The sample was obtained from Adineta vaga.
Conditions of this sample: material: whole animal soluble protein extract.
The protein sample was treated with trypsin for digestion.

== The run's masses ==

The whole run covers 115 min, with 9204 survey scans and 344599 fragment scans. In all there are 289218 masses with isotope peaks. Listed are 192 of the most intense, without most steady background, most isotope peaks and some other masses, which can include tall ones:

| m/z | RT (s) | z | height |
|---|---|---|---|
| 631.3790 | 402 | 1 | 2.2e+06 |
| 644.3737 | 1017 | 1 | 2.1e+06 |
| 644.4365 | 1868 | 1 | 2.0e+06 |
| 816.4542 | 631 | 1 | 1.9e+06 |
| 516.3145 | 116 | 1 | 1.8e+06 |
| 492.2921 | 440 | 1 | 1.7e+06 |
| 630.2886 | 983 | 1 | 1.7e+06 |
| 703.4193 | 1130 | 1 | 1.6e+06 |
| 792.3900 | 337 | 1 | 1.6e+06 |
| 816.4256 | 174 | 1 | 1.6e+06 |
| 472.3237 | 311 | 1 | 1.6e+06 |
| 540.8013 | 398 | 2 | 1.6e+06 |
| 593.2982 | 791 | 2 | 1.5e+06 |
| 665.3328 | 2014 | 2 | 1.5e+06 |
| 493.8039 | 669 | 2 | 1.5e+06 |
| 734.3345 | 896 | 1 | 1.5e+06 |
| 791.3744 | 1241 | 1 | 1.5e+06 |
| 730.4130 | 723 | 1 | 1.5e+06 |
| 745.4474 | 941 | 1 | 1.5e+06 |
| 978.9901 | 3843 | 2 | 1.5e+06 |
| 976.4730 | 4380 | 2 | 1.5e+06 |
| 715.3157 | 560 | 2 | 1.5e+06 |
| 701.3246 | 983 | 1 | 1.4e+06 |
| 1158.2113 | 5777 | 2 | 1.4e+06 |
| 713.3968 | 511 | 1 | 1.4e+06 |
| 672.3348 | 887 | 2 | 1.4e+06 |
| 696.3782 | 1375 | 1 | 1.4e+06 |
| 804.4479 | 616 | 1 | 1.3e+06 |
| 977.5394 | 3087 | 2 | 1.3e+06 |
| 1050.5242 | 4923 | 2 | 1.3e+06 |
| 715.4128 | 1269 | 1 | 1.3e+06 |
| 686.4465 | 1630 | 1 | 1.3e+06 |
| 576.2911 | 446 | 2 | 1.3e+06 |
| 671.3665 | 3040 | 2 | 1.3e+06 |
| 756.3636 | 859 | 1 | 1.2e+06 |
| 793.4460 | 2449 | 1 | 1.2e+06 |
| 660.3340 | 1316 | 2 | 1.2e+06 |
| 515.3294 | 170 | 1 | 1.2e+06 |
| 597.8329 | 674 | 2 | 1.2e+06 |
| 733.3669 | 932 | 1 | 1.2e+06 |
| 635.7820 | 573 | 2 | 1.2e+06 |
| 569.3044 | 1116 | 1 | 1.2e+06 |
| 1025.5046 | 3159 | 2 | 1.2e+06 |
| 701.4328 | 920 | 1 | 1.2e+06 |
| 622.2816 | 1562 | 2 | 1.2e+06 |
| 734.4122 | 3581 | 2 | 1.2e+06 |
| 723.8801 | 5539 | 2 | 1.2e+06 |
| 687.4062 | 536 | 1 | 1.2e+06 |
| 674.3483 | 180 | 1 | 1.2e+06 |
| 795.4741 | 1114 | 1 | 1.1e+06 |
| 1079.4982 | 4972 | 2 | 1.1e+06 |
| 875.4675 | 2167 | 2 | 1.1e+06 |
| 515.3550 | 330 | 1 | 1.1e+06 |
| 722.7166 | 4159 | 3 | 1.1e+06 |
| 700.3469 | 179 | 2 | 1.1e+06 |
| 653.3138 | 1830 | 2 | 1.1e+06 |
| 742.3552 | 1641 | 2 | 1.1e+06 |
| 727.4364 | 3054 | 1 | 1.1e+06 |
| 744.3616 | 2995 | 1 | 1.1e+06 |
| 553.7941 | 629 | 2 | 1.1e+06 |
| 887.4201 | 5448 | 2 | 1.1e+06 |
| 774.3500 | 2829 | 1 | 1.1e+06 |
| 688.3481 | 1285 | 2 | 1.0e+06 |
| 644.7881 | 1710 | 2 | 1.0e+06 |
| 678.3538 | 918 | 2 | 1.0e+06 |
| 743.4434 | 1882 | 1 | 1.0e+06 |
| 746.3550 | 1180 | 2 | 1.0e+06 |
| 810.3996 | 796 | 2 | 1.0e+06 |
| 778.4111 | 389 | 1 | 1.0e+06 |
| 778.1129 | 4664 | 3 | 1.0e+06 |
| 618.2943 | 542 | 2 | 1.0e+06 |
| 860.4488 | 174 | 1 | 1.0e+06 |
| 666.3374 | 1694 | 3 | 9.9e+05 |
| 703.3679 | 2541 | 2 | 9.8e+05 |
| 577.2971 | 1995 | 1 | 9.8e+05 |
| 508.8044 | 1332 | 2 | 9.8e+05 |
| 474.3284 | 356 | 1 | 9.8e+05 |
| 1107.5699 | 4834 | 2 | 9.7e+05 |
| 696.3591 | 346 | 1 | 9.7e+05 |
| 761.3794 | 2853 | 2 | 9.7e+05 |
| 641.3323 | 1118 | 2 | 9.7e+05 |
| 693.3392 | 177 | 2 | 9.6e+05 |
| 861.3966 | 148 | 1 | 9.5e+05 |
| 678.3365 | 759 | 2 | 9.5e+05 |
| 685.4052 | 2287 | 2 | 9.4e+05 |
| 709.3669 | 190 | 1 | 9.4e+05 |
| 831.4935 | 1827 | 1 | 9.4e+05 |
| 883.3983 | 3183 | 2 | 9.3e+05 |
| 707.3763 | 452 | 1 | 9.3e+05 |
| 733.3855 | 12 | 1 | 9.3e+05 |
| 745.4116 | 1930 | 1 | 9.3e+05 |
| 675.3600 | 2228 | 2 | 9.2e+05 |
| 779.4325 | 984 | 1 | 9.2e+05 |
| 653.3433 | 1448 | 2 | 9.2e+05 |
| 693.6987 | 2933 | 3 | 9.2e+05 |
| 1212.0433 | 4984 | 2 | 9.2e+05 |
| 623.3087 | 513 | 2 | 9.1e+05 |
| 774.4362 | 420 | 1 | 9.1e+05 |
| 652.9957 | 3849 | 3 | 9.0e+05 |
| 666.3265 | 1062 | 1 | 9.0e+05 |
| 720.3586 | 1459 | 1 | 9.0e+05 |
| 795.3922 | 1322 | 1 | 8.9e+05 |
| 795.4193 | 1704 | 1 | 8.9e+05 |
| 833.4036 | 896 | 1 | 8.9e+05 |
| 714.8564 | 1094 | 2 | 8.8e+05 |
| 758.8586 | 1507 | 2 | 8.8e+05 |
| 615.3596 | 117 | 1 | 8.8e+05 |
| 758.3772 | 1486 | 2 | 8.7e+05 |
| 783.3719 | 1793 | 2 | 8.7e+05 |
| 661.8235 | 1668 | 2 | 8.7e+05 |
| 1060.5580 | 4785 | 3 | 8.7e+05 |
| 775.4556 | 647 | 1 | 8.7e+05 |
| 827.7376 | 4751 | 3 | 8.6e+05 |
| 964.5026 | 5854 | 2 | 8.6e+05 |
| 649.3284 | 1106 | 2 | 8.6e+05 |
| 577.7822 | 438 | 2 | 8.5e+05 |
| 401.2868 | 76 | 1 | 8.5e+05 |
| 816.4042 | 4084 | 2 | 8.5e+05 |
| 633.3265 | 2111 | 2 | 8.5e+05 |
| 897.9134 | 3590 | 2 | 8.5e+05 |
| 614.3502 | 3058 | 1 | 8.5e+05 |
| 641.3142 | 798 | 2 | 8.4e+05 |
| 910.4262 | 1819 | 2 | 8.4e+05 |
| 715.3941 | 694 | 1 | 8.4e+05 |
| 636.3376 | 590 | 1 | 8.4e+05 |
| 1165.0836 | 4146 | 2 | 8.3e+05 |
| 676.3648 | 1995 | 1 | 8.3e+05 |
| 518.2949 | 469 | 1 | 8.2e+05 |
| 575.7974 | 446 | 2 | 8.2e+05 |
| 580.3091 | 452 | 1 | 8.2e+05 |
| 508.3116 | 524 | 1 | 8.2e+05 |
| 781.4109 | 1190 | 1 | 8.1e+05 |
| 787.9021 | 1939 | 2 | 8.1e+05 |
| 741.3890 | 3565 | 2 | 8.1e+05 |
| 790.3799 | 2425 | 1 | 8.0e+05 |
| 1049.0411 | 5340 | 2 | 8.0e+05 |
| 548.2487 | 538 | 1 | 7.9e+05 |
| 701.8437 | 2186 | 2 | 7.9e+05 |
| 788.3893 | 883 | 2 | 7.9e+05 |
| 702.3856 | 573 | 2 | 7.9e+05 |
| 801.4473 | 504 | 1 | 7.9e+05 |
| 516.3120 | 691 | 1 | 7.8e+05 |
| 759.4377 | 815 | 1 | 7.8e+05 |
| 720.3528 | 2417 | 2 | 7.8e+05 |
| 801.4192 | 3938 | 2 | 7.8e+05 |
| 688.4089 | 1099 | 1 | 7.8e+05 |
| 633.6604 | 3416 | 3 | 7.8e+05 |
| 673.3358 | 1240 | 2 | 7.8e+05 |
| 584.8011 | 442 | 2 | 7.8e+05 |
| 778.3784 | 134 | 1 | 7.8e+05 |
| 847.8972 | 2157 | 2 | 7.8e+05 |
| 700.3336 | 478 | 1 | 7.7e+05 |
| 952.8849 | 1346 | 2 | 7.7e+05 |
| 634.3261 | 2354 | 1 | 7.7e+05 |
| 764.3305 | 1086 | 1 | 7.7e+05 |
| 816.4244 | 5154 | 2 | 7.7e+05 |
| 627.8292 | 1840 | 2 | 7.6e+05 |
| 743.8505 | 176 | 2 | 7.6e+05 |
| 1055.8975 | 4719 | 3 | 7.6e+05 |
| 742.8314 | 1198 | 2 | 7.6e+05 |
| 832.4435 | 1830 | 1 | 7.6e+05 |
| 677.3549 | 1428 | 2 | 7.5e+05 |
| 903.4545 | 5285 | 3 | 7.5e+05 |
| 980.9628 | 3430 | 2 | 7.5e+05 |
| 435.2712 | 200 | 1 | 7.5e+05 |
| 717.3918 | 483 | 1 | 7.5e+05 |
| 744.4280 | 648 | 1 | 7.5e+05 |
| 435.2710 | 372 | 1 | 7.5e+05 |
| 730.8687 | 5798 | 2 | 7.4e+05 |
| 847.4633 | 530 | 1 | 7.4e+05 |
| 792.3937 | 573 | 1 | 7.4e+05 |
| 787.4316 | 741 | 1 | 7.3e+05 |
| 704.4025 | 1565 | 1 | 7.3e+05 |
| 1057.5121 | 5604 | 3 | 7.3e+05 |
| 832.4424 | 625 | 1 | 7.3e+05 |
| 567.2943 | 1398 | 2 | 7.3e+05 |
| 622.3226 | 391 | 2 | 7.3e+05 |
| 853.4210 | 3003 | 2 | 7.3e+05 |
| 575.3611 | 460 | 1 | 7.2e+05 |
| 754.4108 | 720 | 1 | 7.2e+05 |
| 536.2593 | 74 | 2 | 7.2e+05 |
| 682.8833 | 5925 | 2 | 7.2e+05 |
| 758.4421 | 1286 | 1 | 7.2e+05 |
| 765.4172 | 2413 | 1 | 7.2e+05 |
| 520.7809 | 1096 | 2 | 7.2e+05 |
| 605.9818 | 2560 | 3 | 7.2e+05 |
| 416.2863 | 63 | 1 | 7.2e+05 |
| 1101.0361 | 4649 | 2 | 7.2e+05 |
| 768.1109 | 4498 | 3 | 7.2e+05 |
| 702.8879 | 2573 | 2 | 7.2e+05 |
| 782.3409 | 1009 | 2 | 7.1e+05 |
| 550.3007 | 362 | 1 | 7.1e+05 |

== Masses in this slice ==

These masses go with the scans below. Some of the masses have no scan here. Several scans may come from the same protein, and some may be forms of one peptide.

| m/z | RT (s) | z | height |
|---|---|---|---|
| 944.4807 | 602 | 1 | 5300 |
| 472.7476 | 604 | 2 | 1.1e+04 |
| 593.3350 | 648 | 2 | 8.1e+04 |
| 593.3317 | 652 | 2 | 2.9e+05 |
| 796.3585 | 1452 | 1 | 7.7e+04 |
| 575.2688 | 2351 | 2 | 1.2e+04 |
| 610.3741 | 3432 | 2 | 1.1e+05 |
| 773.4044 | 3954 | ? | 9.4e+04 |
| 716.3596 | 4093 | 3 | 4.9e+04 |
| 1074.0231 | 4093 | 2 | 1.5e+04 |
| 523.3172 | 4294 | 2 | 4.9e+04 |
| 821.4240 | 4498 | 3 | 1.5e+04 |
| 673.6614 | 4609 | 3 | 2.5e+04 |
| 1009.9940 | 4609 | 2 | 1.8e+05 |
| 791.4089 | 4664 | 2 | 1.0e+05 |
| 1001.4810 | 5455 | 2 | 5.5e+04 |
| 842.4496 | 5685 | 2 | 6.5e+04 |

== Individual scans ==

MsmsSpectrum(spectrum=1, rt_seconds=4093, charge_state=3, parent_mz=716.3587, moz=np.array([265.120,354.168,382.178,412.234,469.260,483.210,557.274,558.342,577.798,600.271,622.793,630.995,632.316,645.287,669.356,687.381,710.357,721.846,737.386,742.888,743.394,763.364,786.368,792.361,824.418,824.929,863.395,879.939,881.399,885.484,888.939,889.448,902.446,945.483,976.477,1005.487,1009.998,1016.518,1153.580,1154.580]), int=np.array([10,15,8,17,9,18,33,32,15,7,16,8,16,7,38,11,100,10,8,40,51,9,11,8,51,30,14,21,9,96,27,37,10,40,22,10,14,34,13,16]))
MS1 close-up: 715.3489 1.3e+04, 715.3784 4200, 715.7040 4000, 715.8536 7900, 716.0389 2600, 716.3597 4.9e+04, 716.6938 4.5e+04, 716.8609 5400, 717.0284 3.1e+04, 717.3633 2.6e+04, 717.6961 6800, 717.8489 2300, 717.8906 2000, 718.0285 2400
Possible identities:
1. QELEYFALHMPTEPWKK | firm
Ions assigned: parent-H2O³⁺ (710.357), y7 (885.484), y12²⁺ isotope (743.394), y13²⁺ (824.418), y12²⁺ (742.888), y15²⁺ (945.483), y11²⁺ (669.356), y14²⁺ isotope (889.448), y8 (1016.518), b9-H2O²⁺ (557.274), y4 (558.342), y14²⁺ (888.939), b8-H2O (976.477), y14-H2O²⁺ (879.939), b4-NH3 (483.210), int PWK (412.234), b10-H2O²⁺ (622.793), y9 isotope (1154.580), b3-NH3 (354.168), b7-H2O (863.395), y16²⁺ (1009.998), y9 (1153.580), b13-H2O²⁺ (786.368), y5 (687.381), b12-H2O²⁺ (721.846), b7 (881.399), int YFA (382.178), b6-H2O (792.361), b5-H2O (645.287)

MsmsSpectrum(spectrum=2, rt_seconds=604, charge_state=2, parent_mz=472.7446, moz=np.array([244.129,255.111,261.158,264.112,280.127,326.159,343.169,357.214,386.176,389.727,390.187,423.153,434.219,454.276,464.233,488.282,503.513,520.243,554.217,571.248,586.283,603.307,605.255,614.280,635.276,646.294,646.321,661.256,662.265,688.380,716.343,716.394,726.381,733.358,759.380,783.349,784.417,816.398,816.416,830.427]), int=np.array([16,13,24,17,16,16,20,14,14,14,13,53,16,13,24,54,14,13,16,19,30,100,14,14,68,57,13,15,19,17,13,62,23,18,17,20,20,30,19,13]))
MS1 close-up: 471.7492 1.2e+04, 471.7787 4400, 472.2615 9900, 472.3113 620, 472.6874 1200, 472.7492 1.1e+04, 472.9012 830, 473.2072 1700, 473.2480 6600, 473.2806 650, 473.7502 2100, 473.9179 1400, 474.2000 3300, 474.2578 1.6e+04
Possible identities:
1. NNIDNLNK | good
Ions assigned: y5 (603.307), y6 (716.394), y4 (488.282), y5-NH3 (586.283), y2 (261.158), parent-NH3²⁺ (464.233), b5 (571.248), y2-NH3 (244.129), b5-NH3 (554.217), y3-NH3 (357.214), y7 (830.427)

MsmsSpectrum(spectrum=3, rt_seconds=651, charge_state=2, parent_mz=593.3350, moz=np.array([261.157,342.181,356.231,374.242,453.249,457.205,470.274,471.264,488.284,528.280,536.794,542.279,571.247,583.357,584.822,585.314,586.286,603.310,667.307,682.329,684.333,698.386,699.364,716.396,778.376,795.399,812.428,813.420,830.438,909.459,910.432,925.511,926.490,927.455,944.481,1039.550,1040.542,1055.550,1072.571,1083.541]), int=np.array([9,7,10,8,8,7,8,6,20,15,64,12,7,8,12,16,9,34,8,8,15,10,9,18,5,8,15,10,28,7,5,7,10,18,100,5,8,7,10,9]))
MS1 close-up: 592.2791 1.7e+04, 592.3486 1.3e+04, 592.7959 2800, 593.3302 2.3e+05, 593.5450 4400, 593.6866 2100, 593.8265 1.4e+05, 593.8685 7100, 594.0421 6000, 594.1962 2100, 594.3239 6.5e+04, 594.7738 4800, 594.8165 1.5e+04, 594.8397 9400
Compared with scan 2, this peptide measures about 241.18 Da heavier. The peaks in common include scan 2's y2, y4, y5, y6 and y7. Shifted by that mass: that scan's b5 to 812.428 (b7 here).
Possible identities:
1. IKNNIDNLNK | firm
Ions assigned: y8 (944.481), y9²⁺ (536.794), y5 (603.310), y7 (830.438), y4 (488.284), y8-NH3 (927.455), y6 (716.396), b7 (812.428), y9-NH3²⁺ (528.280), parent-NH3²⁺ (584.822), y7-NH3 (813.420), b3 (356.231), b6 (698.386), y9 (1072.571), y2 (261.157), y5-NH3 (586.286), y6-NH3 (699.364), b4-NH3 (453.249), b7-NH3 (795.399), b5 (583.357), b4 (470.274), y3 (374.242), b8 (925.511), int NNI (342.181), int NNID (457.205), y9-NH3 (1055.550), b9 (1039.550)

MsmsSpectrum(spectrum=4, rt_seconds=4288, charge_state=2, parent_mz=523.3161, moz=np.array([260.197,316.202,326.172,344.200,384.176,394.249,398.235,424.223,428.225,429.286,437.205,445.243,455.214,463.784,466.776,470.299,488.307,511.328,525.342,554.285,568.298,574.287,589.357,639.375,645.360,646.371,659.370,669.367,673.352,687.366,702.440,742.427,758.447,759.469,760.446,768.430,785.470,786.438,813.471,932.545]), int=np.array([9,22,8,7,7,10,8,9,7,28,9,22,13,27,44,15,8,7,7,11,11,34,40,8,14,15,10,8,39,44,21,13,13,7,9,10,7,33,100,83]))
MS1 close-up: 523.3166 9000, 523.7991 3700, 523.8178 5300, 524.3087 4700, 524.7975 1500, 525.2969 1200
Possible identities:
1. LFT[-18.0106]LTEVLK | good
Ions assigned: y8 (932.545), b6 (687.366), y8²⁺ (466.776), y5 (589.357), b7 (786.438), int FT[-18.0106]LT (445.243), a3 (316.202), y6 (702.440), y4-H2O (470.299), a7 (758.447), b7-H2O (768.430), y2 (260.197), b6-H2O (669.367), y4 (488.307), b3 (344.200), y7 (785.470)

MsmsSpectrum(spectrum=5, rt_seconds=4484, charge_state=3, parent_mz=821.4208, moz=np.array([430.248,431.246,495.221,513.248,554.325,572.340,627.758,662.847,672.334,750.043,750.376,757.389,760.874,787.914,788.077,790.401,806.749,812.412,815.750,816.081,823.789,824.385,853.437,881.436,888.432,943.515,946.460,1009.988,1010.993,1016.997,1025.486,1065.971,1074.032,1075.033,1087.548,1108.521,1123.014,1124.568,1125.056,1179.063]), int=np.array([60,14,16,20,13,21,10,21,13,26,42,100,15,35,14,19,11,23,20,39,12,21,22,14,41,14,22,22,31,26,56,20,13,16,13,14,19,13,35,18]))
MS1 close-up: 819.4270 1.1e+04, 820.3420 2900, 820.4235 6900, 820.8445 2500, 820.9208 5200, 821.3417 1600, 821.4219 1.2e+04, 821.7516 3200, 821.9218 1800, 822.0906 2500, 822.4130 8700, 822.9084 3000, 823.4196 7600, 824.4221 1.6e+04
Possible identities:
1. TLTKQELEYFALHMPTEPWK | firm
Ions assigned: y6 (757.389), y3 (430.248), y8 (1025.486), y18³⁺ isotope (750.376), y7 (888.432), parent-NH3³⁺ isotope (816.081), b13²⁺ (787.914), b17²⁺ (1016.997), y18³⁺ (750.043), b14²⁺ (853.437), y16²⁺ (1009.988), b11²⁺ (662.847), b5 (572.340), parent-NH3³⁺ (815.750), y8²⁺ (513.248), b8 (943.515), y14²⁺ (881.436), y18²⁺ (1124.568), y17²⁺ (1074.032), b5-H2O (554.325)

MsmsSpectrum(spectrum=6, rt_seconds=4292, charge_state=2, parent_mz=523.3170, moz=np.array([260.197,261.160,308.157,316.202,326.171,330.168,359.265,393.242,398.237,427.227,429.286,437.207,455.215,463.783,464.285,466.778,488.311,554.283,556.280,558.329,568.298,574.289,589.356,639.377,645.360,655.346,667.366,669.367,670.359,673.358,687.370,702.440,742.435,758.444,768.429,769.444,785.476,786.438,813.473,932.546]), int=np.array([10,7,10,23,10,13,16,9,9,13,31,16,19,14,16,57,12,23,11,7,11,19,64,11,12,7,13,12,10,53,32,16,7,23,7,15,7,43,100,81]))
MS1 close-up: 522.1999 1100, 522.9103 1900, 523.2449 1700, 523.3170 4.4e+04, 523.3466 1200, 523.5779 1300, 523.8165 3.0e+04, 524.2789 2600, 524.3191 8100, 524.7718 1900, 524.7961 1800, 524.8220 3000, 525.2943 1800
Same precursor as scan 4 and at about the same time. The peaks in common include scan 4's b7, y2, y4, y5, y6, y7, y8 and y8²⁺.
Possible identities:
1. LFT[-18.0106]LTEVLK | good
Ions assigned: y8 (932.546), y5 (589.356), y8²⁺ (466.778), b7 (786.438), b6 (687.370), a3 (316.202), a7 (758.444), y6 (702.440), y3 (359.265), int TEV (330.168), b6-H2O (669.367), y4 (488.311), y2 (260.197), y7²⁺ (393.242), b5 (558.329), b2 (261.160), y7 (785.476), b7-H2O (768.429)

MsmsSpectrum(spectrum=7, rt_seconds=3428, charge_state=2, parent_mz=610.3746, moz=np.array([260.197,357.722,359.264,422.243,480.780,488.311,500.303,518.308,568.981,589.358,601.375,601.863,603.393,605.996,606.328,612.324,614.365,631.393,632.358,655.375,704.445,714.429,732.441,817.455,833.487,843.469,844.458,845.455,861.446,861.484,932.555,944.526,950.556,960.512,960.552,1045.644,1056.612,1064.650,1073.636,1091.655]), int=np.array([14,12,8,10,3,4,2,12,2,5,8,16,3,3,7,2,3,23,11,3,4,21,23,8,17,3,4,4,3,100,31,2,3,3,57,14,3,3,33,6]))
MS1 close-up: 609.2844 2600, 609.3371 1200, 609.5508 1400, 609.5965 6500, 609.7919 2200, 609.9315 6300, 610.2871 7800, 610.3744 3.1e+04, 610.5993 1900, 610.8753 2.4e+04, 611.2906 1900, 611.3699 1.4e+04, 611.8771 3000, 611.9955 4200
Relative to scan 6, the neutral mass is about 174.12 Da heavier. Recurring here: that scan's y2, y3, y4 and y5. Moved by the same mass: that scan's b5 to 732.441 (b6 here), b6 to 861.484 (b7 here), b7 to 960.552 (b8 here).
Possible identities:
1. RLFTLTEVLK | firm
Ions assigned: b7 (861.484), b8 (960.552), b9 (1073.636), a8 (932.555), b5 (631.393), b6 (732.441), b6-H2O (714.429), a7 (833.487), parent-NH3²⁺ (601.863), y2 (260.197), a9 (1045.644), b4 (518.308), b6-H2O²⁺ (357.722), b7-H2O²⁺ (422.243), parent-H2O²⁺ (601.375), y3 (359.264), y5 (589.358), b7-NH3 isotope (845.455), a6 (704.445), b7-NH3 (844.458), y4 (488.311), b5-NH3 (614.365), b9-NH3 (1056.612), b8²⁺ (480.780), y8 (950.556), b7-H2O (843.469), b4-H2O (500.303)

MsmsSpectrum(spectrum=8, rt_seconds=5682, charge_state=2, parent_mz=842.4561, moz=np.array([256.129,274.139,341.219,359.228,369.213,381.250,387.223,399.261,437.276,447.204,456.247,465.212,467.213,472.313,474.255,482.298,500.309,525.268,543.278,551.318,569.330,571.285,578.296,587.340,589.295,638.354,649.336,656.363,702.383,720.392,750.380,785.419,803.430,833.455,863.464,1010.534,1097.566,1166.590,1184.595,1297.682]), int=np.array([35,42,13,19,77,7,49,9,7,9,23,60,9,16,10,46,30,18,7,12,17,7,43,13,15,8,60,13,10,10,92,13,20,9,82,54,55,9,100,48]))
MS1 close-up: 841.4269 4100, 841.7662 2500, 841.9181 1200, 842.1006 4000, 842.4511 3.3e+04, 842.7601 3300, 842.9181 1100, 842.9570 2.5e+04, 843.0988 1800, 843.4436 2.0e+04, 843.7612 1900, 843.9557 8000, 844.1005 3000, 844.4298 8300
Possible identities:
1. TATILSSFLTAVC[+71.0371]SAK | fair
Ions assigned: y11 (1184.595), y7 (750.380), y8 (863.464), b4-H2O (369.213), y6 (649.336), y10 (1097.566), y9 (1010.534), b4 (387.223), y12 (1297.682), b5-H2O (482.298), y5 (578.296), b3 (274.139), b3-H2O (256.129), b5 (500.309), b8-H2O (803.430), a4 (359.228), b6-H2O (569.330), a5 (472.313), b6 (587.340), b7-H2O (656.363), parent-H2O²⁺ (833.455), int ATIL (399.261), y11-H2O (1166.590)

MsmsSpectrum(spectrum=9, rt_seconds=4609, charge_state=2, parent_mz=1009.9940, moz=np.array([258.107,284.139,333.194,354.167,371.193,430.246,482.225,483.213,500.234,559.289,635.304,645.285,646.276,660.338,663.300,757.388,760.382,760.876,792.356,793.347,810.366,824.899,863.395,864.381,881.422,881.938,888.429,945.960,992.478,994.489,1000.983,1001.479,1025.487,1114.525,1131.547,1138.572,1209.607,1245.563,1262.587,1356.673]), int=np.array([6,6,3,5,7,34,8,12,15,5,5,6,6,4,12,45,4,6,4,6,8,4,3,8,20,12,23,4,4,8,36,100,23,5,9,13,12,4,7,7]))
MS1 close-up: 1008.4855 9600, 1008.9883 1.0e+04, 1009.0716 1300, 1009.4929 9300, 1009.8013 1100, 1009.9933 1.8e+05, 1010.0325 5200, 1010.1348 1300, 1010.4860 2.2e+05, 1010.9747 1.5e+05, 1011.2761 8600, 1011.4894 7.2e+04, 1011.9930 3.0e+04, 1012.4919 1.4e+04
Against scan 1, the neutral mass is about 128.08 Da lighter. Shifted by that mass, divided by the ion's charge: that scan's y5 to 559.289 (y4 here), y7 to 757.388 (y6 here), y8 to 888.429 (y7 here), y9 to 1025.487 (y8 here), y13²⁺ to 760.382 (y12²⁺ here).
Possible identities:
1. QELEYFALHMPTEPWK | firm
Ions assigned: parent-NH3²⁺ (1001.479), y6 (757.388), parent-H2O²⁺ (1000.983), y3 (430.246), y7 (888.429), y8 (1025.487), b4 (500.234), y9 (1138.572), y10 (1209.607), b5 (663.300), b4-NH3 (483.213), b9 (1131.547), b8 (994.489), b6 (810.366), b4-H2O (482.225), b7-NH3 (864.381), b10 (1262.587), b3 (371.193), y11 (1356.673), b5-NH3 (646.276), b6-NH3 (793.347), int PW (284.139), b2 (258.107), b5-H2O (645.285), b3-NH3 (354.167), b9-NH3 (1114.525), a5 (635.304), y4 (559.289), y12²⁺ (760.382), b6-H2O (792.356), y13²⁺ (824.899), y5 (660.338), y15²⁺ (945.960), b10-NH3 (1245.563), y2 (333.194), b7-H2O (863.395)

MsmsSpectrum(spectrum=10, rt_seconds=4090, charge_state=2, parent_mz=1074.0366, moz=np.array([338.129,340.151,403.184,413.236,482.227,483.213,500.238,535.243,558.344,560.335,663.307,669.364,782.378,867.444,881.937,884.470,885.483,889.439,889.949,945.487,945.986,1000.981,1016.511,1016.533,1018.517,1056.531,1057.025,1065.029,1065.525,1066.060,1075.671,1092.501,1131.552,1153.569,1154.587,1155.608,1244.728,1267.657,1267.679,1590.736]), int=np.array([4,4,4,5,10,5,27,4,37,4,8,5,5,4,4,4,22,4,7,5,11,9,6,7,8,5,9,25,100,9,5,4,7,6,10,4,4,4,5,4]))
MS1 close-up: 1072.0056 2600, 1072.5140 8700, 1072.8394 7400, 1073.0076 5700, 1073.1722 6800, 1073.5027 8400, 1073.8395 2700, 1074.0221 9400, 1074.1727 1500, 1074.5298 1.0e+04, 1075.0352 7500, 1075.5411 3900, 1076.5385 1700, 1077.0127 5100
The same neutral mass as scan 1, in a different charge state and at about the same time. Recurring here: scan 1's y4, y7, y8, y9, y11²⁺ and y15²⁺.
Possible identities:
1. QELEYFALHMPTEPWKK | firm
Ions assigned: parent-NH3²⁺ (1065.525), y4 (558.344), b4 (500.238), parent-H2O²⁺ (1065.029), y7 (885.483), y15²⁺ isotope (945.986), b4-H2O (482.227), b16²⁺ (1000.981), b5 (663.307), y8 (1016.533), b9 (1131.552), y9 (1153.569), y11²⁺ (669.364), y15²⁺ (945.487), b4-NH3 (483.213), int ELEY (535.243)

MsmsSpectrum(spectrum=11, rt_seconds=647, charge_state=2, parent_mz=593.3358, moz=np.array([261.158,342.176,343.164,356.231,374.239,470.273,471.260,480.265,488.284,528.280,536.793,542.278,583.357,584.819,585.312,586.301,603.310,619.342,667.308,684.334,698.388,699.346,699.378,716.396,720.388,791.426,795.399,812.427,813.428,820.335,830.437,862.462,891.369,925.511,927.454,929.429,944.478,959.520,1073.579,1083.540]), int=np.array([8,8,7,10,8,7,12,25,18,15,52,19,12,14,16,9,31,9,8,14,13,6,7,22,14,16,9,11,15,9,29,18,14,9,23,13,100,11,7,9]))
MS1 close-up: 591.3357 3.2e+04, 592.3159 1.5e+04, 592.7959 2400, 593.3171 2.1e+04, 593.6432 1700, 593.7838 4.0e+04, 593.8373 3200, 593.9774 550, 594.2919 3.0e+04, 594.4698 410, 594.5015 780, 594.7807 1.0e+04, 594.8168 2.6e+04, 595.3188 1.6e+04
Same precursor as scan 3 and at about the same time. Recurring here: that scan's y2, y3, y4, y5, y6, y7, y8 and y9²⁺.
Possible identities:
1. IKNNIDNLNK | firm
Ions assigned: y8 (944.478), y9²⁺ (536.793), y5 (603.310), y7 (830.437), y8-NH3 (927.454), y6 (716.396), y4 (488.284), y9-NH3²⁺ (528.280), parent-NH3²⁺ (584.819), b6 (698.388), b5 (583.357), y4-NH3 (471.260), b7 (812.427), b3 (356.231), b7-NH3 (795.399), b8 (925.511), y2 (261.158), y3 (374.239), int NNI (342.176), b4 (470.273), int NID (343.164)

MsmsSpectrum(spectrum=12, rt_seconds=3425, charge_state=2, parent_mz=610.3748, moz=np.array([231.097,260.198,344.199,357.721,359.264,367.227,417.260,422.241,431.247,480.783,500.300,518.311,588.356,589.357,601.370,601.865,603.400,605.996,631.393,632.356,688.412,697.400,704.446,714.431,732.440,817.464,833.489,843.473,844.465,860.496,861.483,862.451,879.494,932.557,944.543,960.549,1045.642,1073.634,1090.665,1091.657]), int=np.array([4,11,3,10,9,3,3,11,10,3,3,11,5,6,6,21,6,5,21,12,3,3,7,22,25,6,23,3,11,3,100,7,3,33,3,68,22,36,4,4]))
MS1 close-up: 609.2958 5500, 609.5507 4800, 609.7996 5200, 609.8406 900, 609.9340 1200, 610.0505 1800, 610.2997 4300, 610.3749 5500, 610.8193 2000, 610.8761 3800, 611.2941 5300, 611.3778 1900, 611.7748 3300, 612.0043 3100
The same precursor as scan 7 and at about the same time. Recurring here: scan 7's b6, b7, b8, b8²⁺, b9, y2, y3 and y5.
Possible identities:
1. RLFTLTEVLK | firm
Ions assigned: b7 (861.483), b8 (960.549), b9 (1073.634), y8-H2O (932.557), b6 (732.440), a7 (833.489), b6-H2O (714.431), y9-H2O (1045.642), parent-NH3²⁺ (601.865), b5 (631.393), y2 (260.198), b4 (518.311), b7-H2O²⁺ (422.241), b7-NH3 (844.465), b7²⁺ (431.247), b6-H2O²⁺ (357.721), y3 (359.264), a6 (704.446), a5 (603.400), parent-H2O²⁺ (601.370), y5 (589.357), int TE (231.097), b8²⁺ (480.783), b3 (417.260), b4-H2O (500.300), b7-H2O (843.473)

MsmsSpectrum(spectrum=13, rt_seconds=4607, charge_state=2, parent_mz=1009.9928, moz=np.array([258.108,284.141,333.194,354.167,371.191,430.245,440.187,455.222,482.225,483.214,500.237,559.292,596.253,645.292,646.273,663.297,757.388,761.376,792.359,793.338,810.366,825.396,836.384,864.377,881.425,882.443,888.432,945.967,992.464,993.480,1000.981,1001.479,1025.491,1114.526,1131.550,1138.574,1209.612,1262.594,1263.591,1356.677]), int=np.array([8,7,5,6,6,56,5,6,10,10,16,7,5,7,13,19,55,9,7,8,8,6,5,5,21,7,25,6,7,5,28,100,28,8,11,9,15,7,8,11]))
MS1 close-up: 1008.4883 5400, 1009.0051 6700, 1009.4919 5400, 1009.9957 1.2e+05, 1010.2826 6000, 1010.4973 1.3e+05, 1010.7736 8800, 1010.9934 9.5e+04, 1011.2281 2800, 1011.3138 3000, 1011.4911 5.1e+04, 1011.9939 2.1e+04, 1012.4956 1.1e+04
The same precursor as scan 9 and at about the same time. The peaks in common include scan 9's y4, y6, y7, y8, y9, y10, y11 and y15²⁺.
Possible identities:
1. QELEYFALHMPTEPWK | firm
Ions assigned: parent-NH3²⁺ (1001.479), y3 (430.245), y6 (757.388), y8 (1025.491), parent-H2O²⁺ (1000.981), y7 (888.432), y14²⁺ (881.425), b5 (663.297), b4 (500.237), y10 (1209.612), b5-NH3 (646.273), b9 (1131.550), y11 (1356.677), b4-NH3 (483.214), b4-H2O (482.225), y9 (1138.574), b6 (810.366), b6-NH3 (793.338), b2 (258.108), b9-NH3 (1114.526), b10 isotope (1263.591), int PW (284.141), b6-H2O (792.359), y4 (559.292), b10 (1262.594), b5-H2O (645.292), b3-NH3 (354.167), b3 (371.191), y15²⁺ (945.967), y2 (333.194), b7-NH3 (864.377)

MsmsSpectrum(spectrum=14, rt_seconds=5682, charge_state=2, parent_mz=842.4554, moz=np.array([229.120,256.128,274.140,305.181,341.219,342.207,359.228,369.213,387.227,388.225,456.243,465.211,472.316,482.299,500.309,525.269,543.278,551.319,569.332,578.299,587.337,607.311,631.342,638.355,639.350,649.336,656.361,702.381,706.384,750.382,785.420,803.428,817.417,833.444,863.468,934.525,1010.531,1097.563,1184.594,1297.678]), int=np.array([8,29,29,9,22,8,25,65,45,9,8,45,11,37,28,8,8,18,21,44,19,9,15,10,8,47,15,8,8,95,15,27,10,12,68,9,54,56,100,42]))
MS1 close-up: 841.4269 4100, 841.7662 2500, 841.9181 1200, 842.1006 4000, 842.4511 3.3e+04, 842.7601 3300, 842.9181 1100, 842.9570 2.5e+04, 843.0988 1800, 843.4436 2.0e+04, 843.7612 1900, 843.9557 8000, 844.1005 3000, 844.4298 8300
Possible identities:
1. TATILSSFLTAVC[+71.0371]SAK | fair
Ions assigned: y11 (1184.594), y7 (750.382), y8 (863.468), b4-H2O (369.213), y10 (1097.563), y9 (1010.531), y6 (649.336), b4 (387.227), y5 (578.299), y12 (1297.678), b5-H2O (482.299), b3-H2O (256.128), b3 (274.140), b5 (500.309), b8-H2O (803.428), a4 (359.228), b6-H2O (569.332), b6 (587.337), b7-H2O (656.361), parent-H2O²⁺ (833.444), a5 (472.316), b9 (934.525), y3 (305.181)

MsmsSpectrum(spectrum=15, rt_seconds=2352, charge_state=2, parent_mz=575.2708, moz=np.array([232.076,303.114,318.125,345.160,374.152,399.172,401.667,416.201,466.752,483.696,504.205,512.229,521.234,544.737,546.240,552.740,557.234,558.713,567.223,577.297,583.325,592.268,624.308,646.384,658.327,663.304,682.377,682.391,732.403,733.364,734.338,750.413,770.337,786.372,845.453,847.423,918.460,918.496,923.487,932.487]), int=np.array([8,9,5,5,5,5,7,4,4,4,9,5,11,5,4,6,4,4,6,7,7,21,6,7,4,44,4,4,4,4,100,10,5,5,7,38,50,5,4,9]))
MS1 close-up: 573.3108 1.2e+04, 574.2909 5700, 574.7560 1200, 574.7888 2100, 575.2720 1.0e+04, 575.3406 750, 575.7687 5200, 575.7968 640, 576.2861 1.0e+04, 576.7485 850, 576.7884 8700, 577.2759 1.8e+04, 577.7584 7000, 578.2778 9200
Possible identities:
1. AC[+57.0215]ALAAAWC[+57.0215]R | firm
Ions assigned: y6 (734.338), y8 (918.460), y5 (663.304), y7 (847.423), y4 (592.268), y3 (521.234), b3 (303.114), y3-NH3 (504.205), b2 (232.076), y2-NH3 (318.125), int C[+57.0215]AL (345.160), b4 (416.201)

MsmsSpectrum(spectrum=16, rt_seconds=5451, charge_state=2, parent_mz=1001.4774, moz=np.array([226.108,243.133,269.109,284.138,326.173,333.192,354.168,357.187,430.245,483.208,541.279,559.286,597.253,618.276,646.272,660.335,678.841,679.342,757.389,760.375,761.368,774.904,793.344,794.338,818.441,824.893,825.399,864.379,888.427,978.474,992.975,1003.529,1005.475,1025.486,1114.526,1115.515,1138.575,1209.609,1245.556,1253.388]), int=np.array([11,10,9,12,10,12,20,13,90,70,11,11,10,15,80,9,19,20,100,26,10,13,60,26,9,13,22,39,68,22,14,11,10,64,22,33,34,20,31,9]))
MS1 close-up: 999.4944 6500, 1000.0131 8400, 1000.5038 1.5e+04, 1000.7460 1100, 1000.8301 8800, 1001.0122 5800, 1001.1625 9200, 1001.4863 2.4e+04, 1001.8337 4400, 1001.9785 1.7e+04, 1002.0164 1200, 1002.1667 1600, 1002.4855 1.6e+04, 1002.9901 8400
Compared with scan 13, the neutral mass is about 17.03 Da lighter. The peaks in common include scan 13's y2, y3, y4, y6, y7, y8, y9 and y10. Moved by the same mass: scan 13's b3 to 354.168, b4 to 483.208, b5 to 646.272, b6 to 793.344, b9 to 1114.526.
Possible identities:
1. [-17.0265]-QELEYFALHMPTEPWK | firm
Ions assigned: y6 (757.389), y3 (430.245), b5 (646.272), b4 (483.208), y7 (888.427), y8 (1025.486), b6 (793.344), b7 (864.379), y9 (1138.575), b10 (1245.556), y12²⁺ (760.375), y13²⁺ isotope (825.399), b9 (1114.526), b3 (354.168), y11²⁺ isotope (679.342), y10 (1209.609), y11²⁺ (678.841), a5 (618.276), y13²⁺ (824.893), int PW (284.138), y2 (333.192), y4-H2O (541.279), y4 (559.286), a3 (326.173), int EL (243.133), int HM (269.109), y5 (660.335)

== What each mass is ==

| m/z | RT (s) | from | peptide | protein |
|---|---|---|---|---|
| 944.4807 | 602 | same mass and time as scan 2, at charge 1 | NNIDNLNK | Uncharacterized protein (A0A814ZQL0) |
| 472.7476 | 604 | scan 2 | NNIDNLNK | Uncharacterized protein (A0A814ZQL0) |
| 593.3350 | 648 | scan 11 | IKNNIDNLNK | Uncharacterized protein (A0A814ZQL0) |
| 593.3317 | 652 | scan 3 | IKNNIDNLNK | Uncharacterized protein (A0A814ZQL0) |
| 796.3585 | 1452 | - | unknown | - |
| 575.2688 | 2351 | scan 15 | AC[+57.0215]ALAAAWC[+57.0215]R | Uncharacterized protein (A0A814ZQL0) |
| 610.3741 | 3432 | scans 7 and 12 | RLFTLTEVLK | Uncharacterized protein (A0A814ZQL0) |
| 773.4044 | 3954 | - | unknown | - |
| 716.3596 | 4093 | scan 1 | QELEYFALHMPTEPWKK | Uncharacterized protein (A0A814ZQL0) |
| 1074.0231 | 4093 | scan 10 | QELEYFALHMPTEPWKK | Uncharacterized protein (A0A814ZQL0) |
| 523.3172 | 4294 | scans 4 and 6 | LFT[-18.0106]LTEVLK | Uncharacterized protein (A0A814ZQL0) |
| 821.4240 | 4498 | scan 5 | TLTKQELEYFALHMPTEPWK | Uncharacterized protein (A0A814ZQL0) |
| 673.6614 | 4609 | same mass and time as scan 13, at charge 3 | QELEYFALHMPTEPWK | Uncharacterized protein (A0A814ZQL0) |
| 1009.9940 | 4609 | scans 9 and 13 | QELEYFALHMPTEPWK | Uncharacterized protein (A0A814ZQL0) |
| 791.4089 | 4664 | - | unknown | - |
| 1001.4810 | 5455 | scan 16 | [-17.0265]-QELEYFALHMPTEPWK | Uncharacterized protein (A0A814ZQL0) |
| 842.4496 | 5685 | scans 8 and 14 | TATILSSFLTAVC[+71.0371]SAK (uncertain) | a variant or close relative of Uncharacterized protein (A0A814ZQL0), if the peptide is right |

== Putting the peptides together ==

- Scans 1, 2, 3, 4, 5, 6, 7, 9, 10, 11, 12, 13, 15 and 16: 8 peptides of Uncharacterized protein (EDS130_LOCUS27647, A0A814ZQL0, Adineta ricciae). These scans cover residues 404-413, 427-436, 472-481 and 503-523 of its 929 residues. Scans 8 and 14 may belong here too.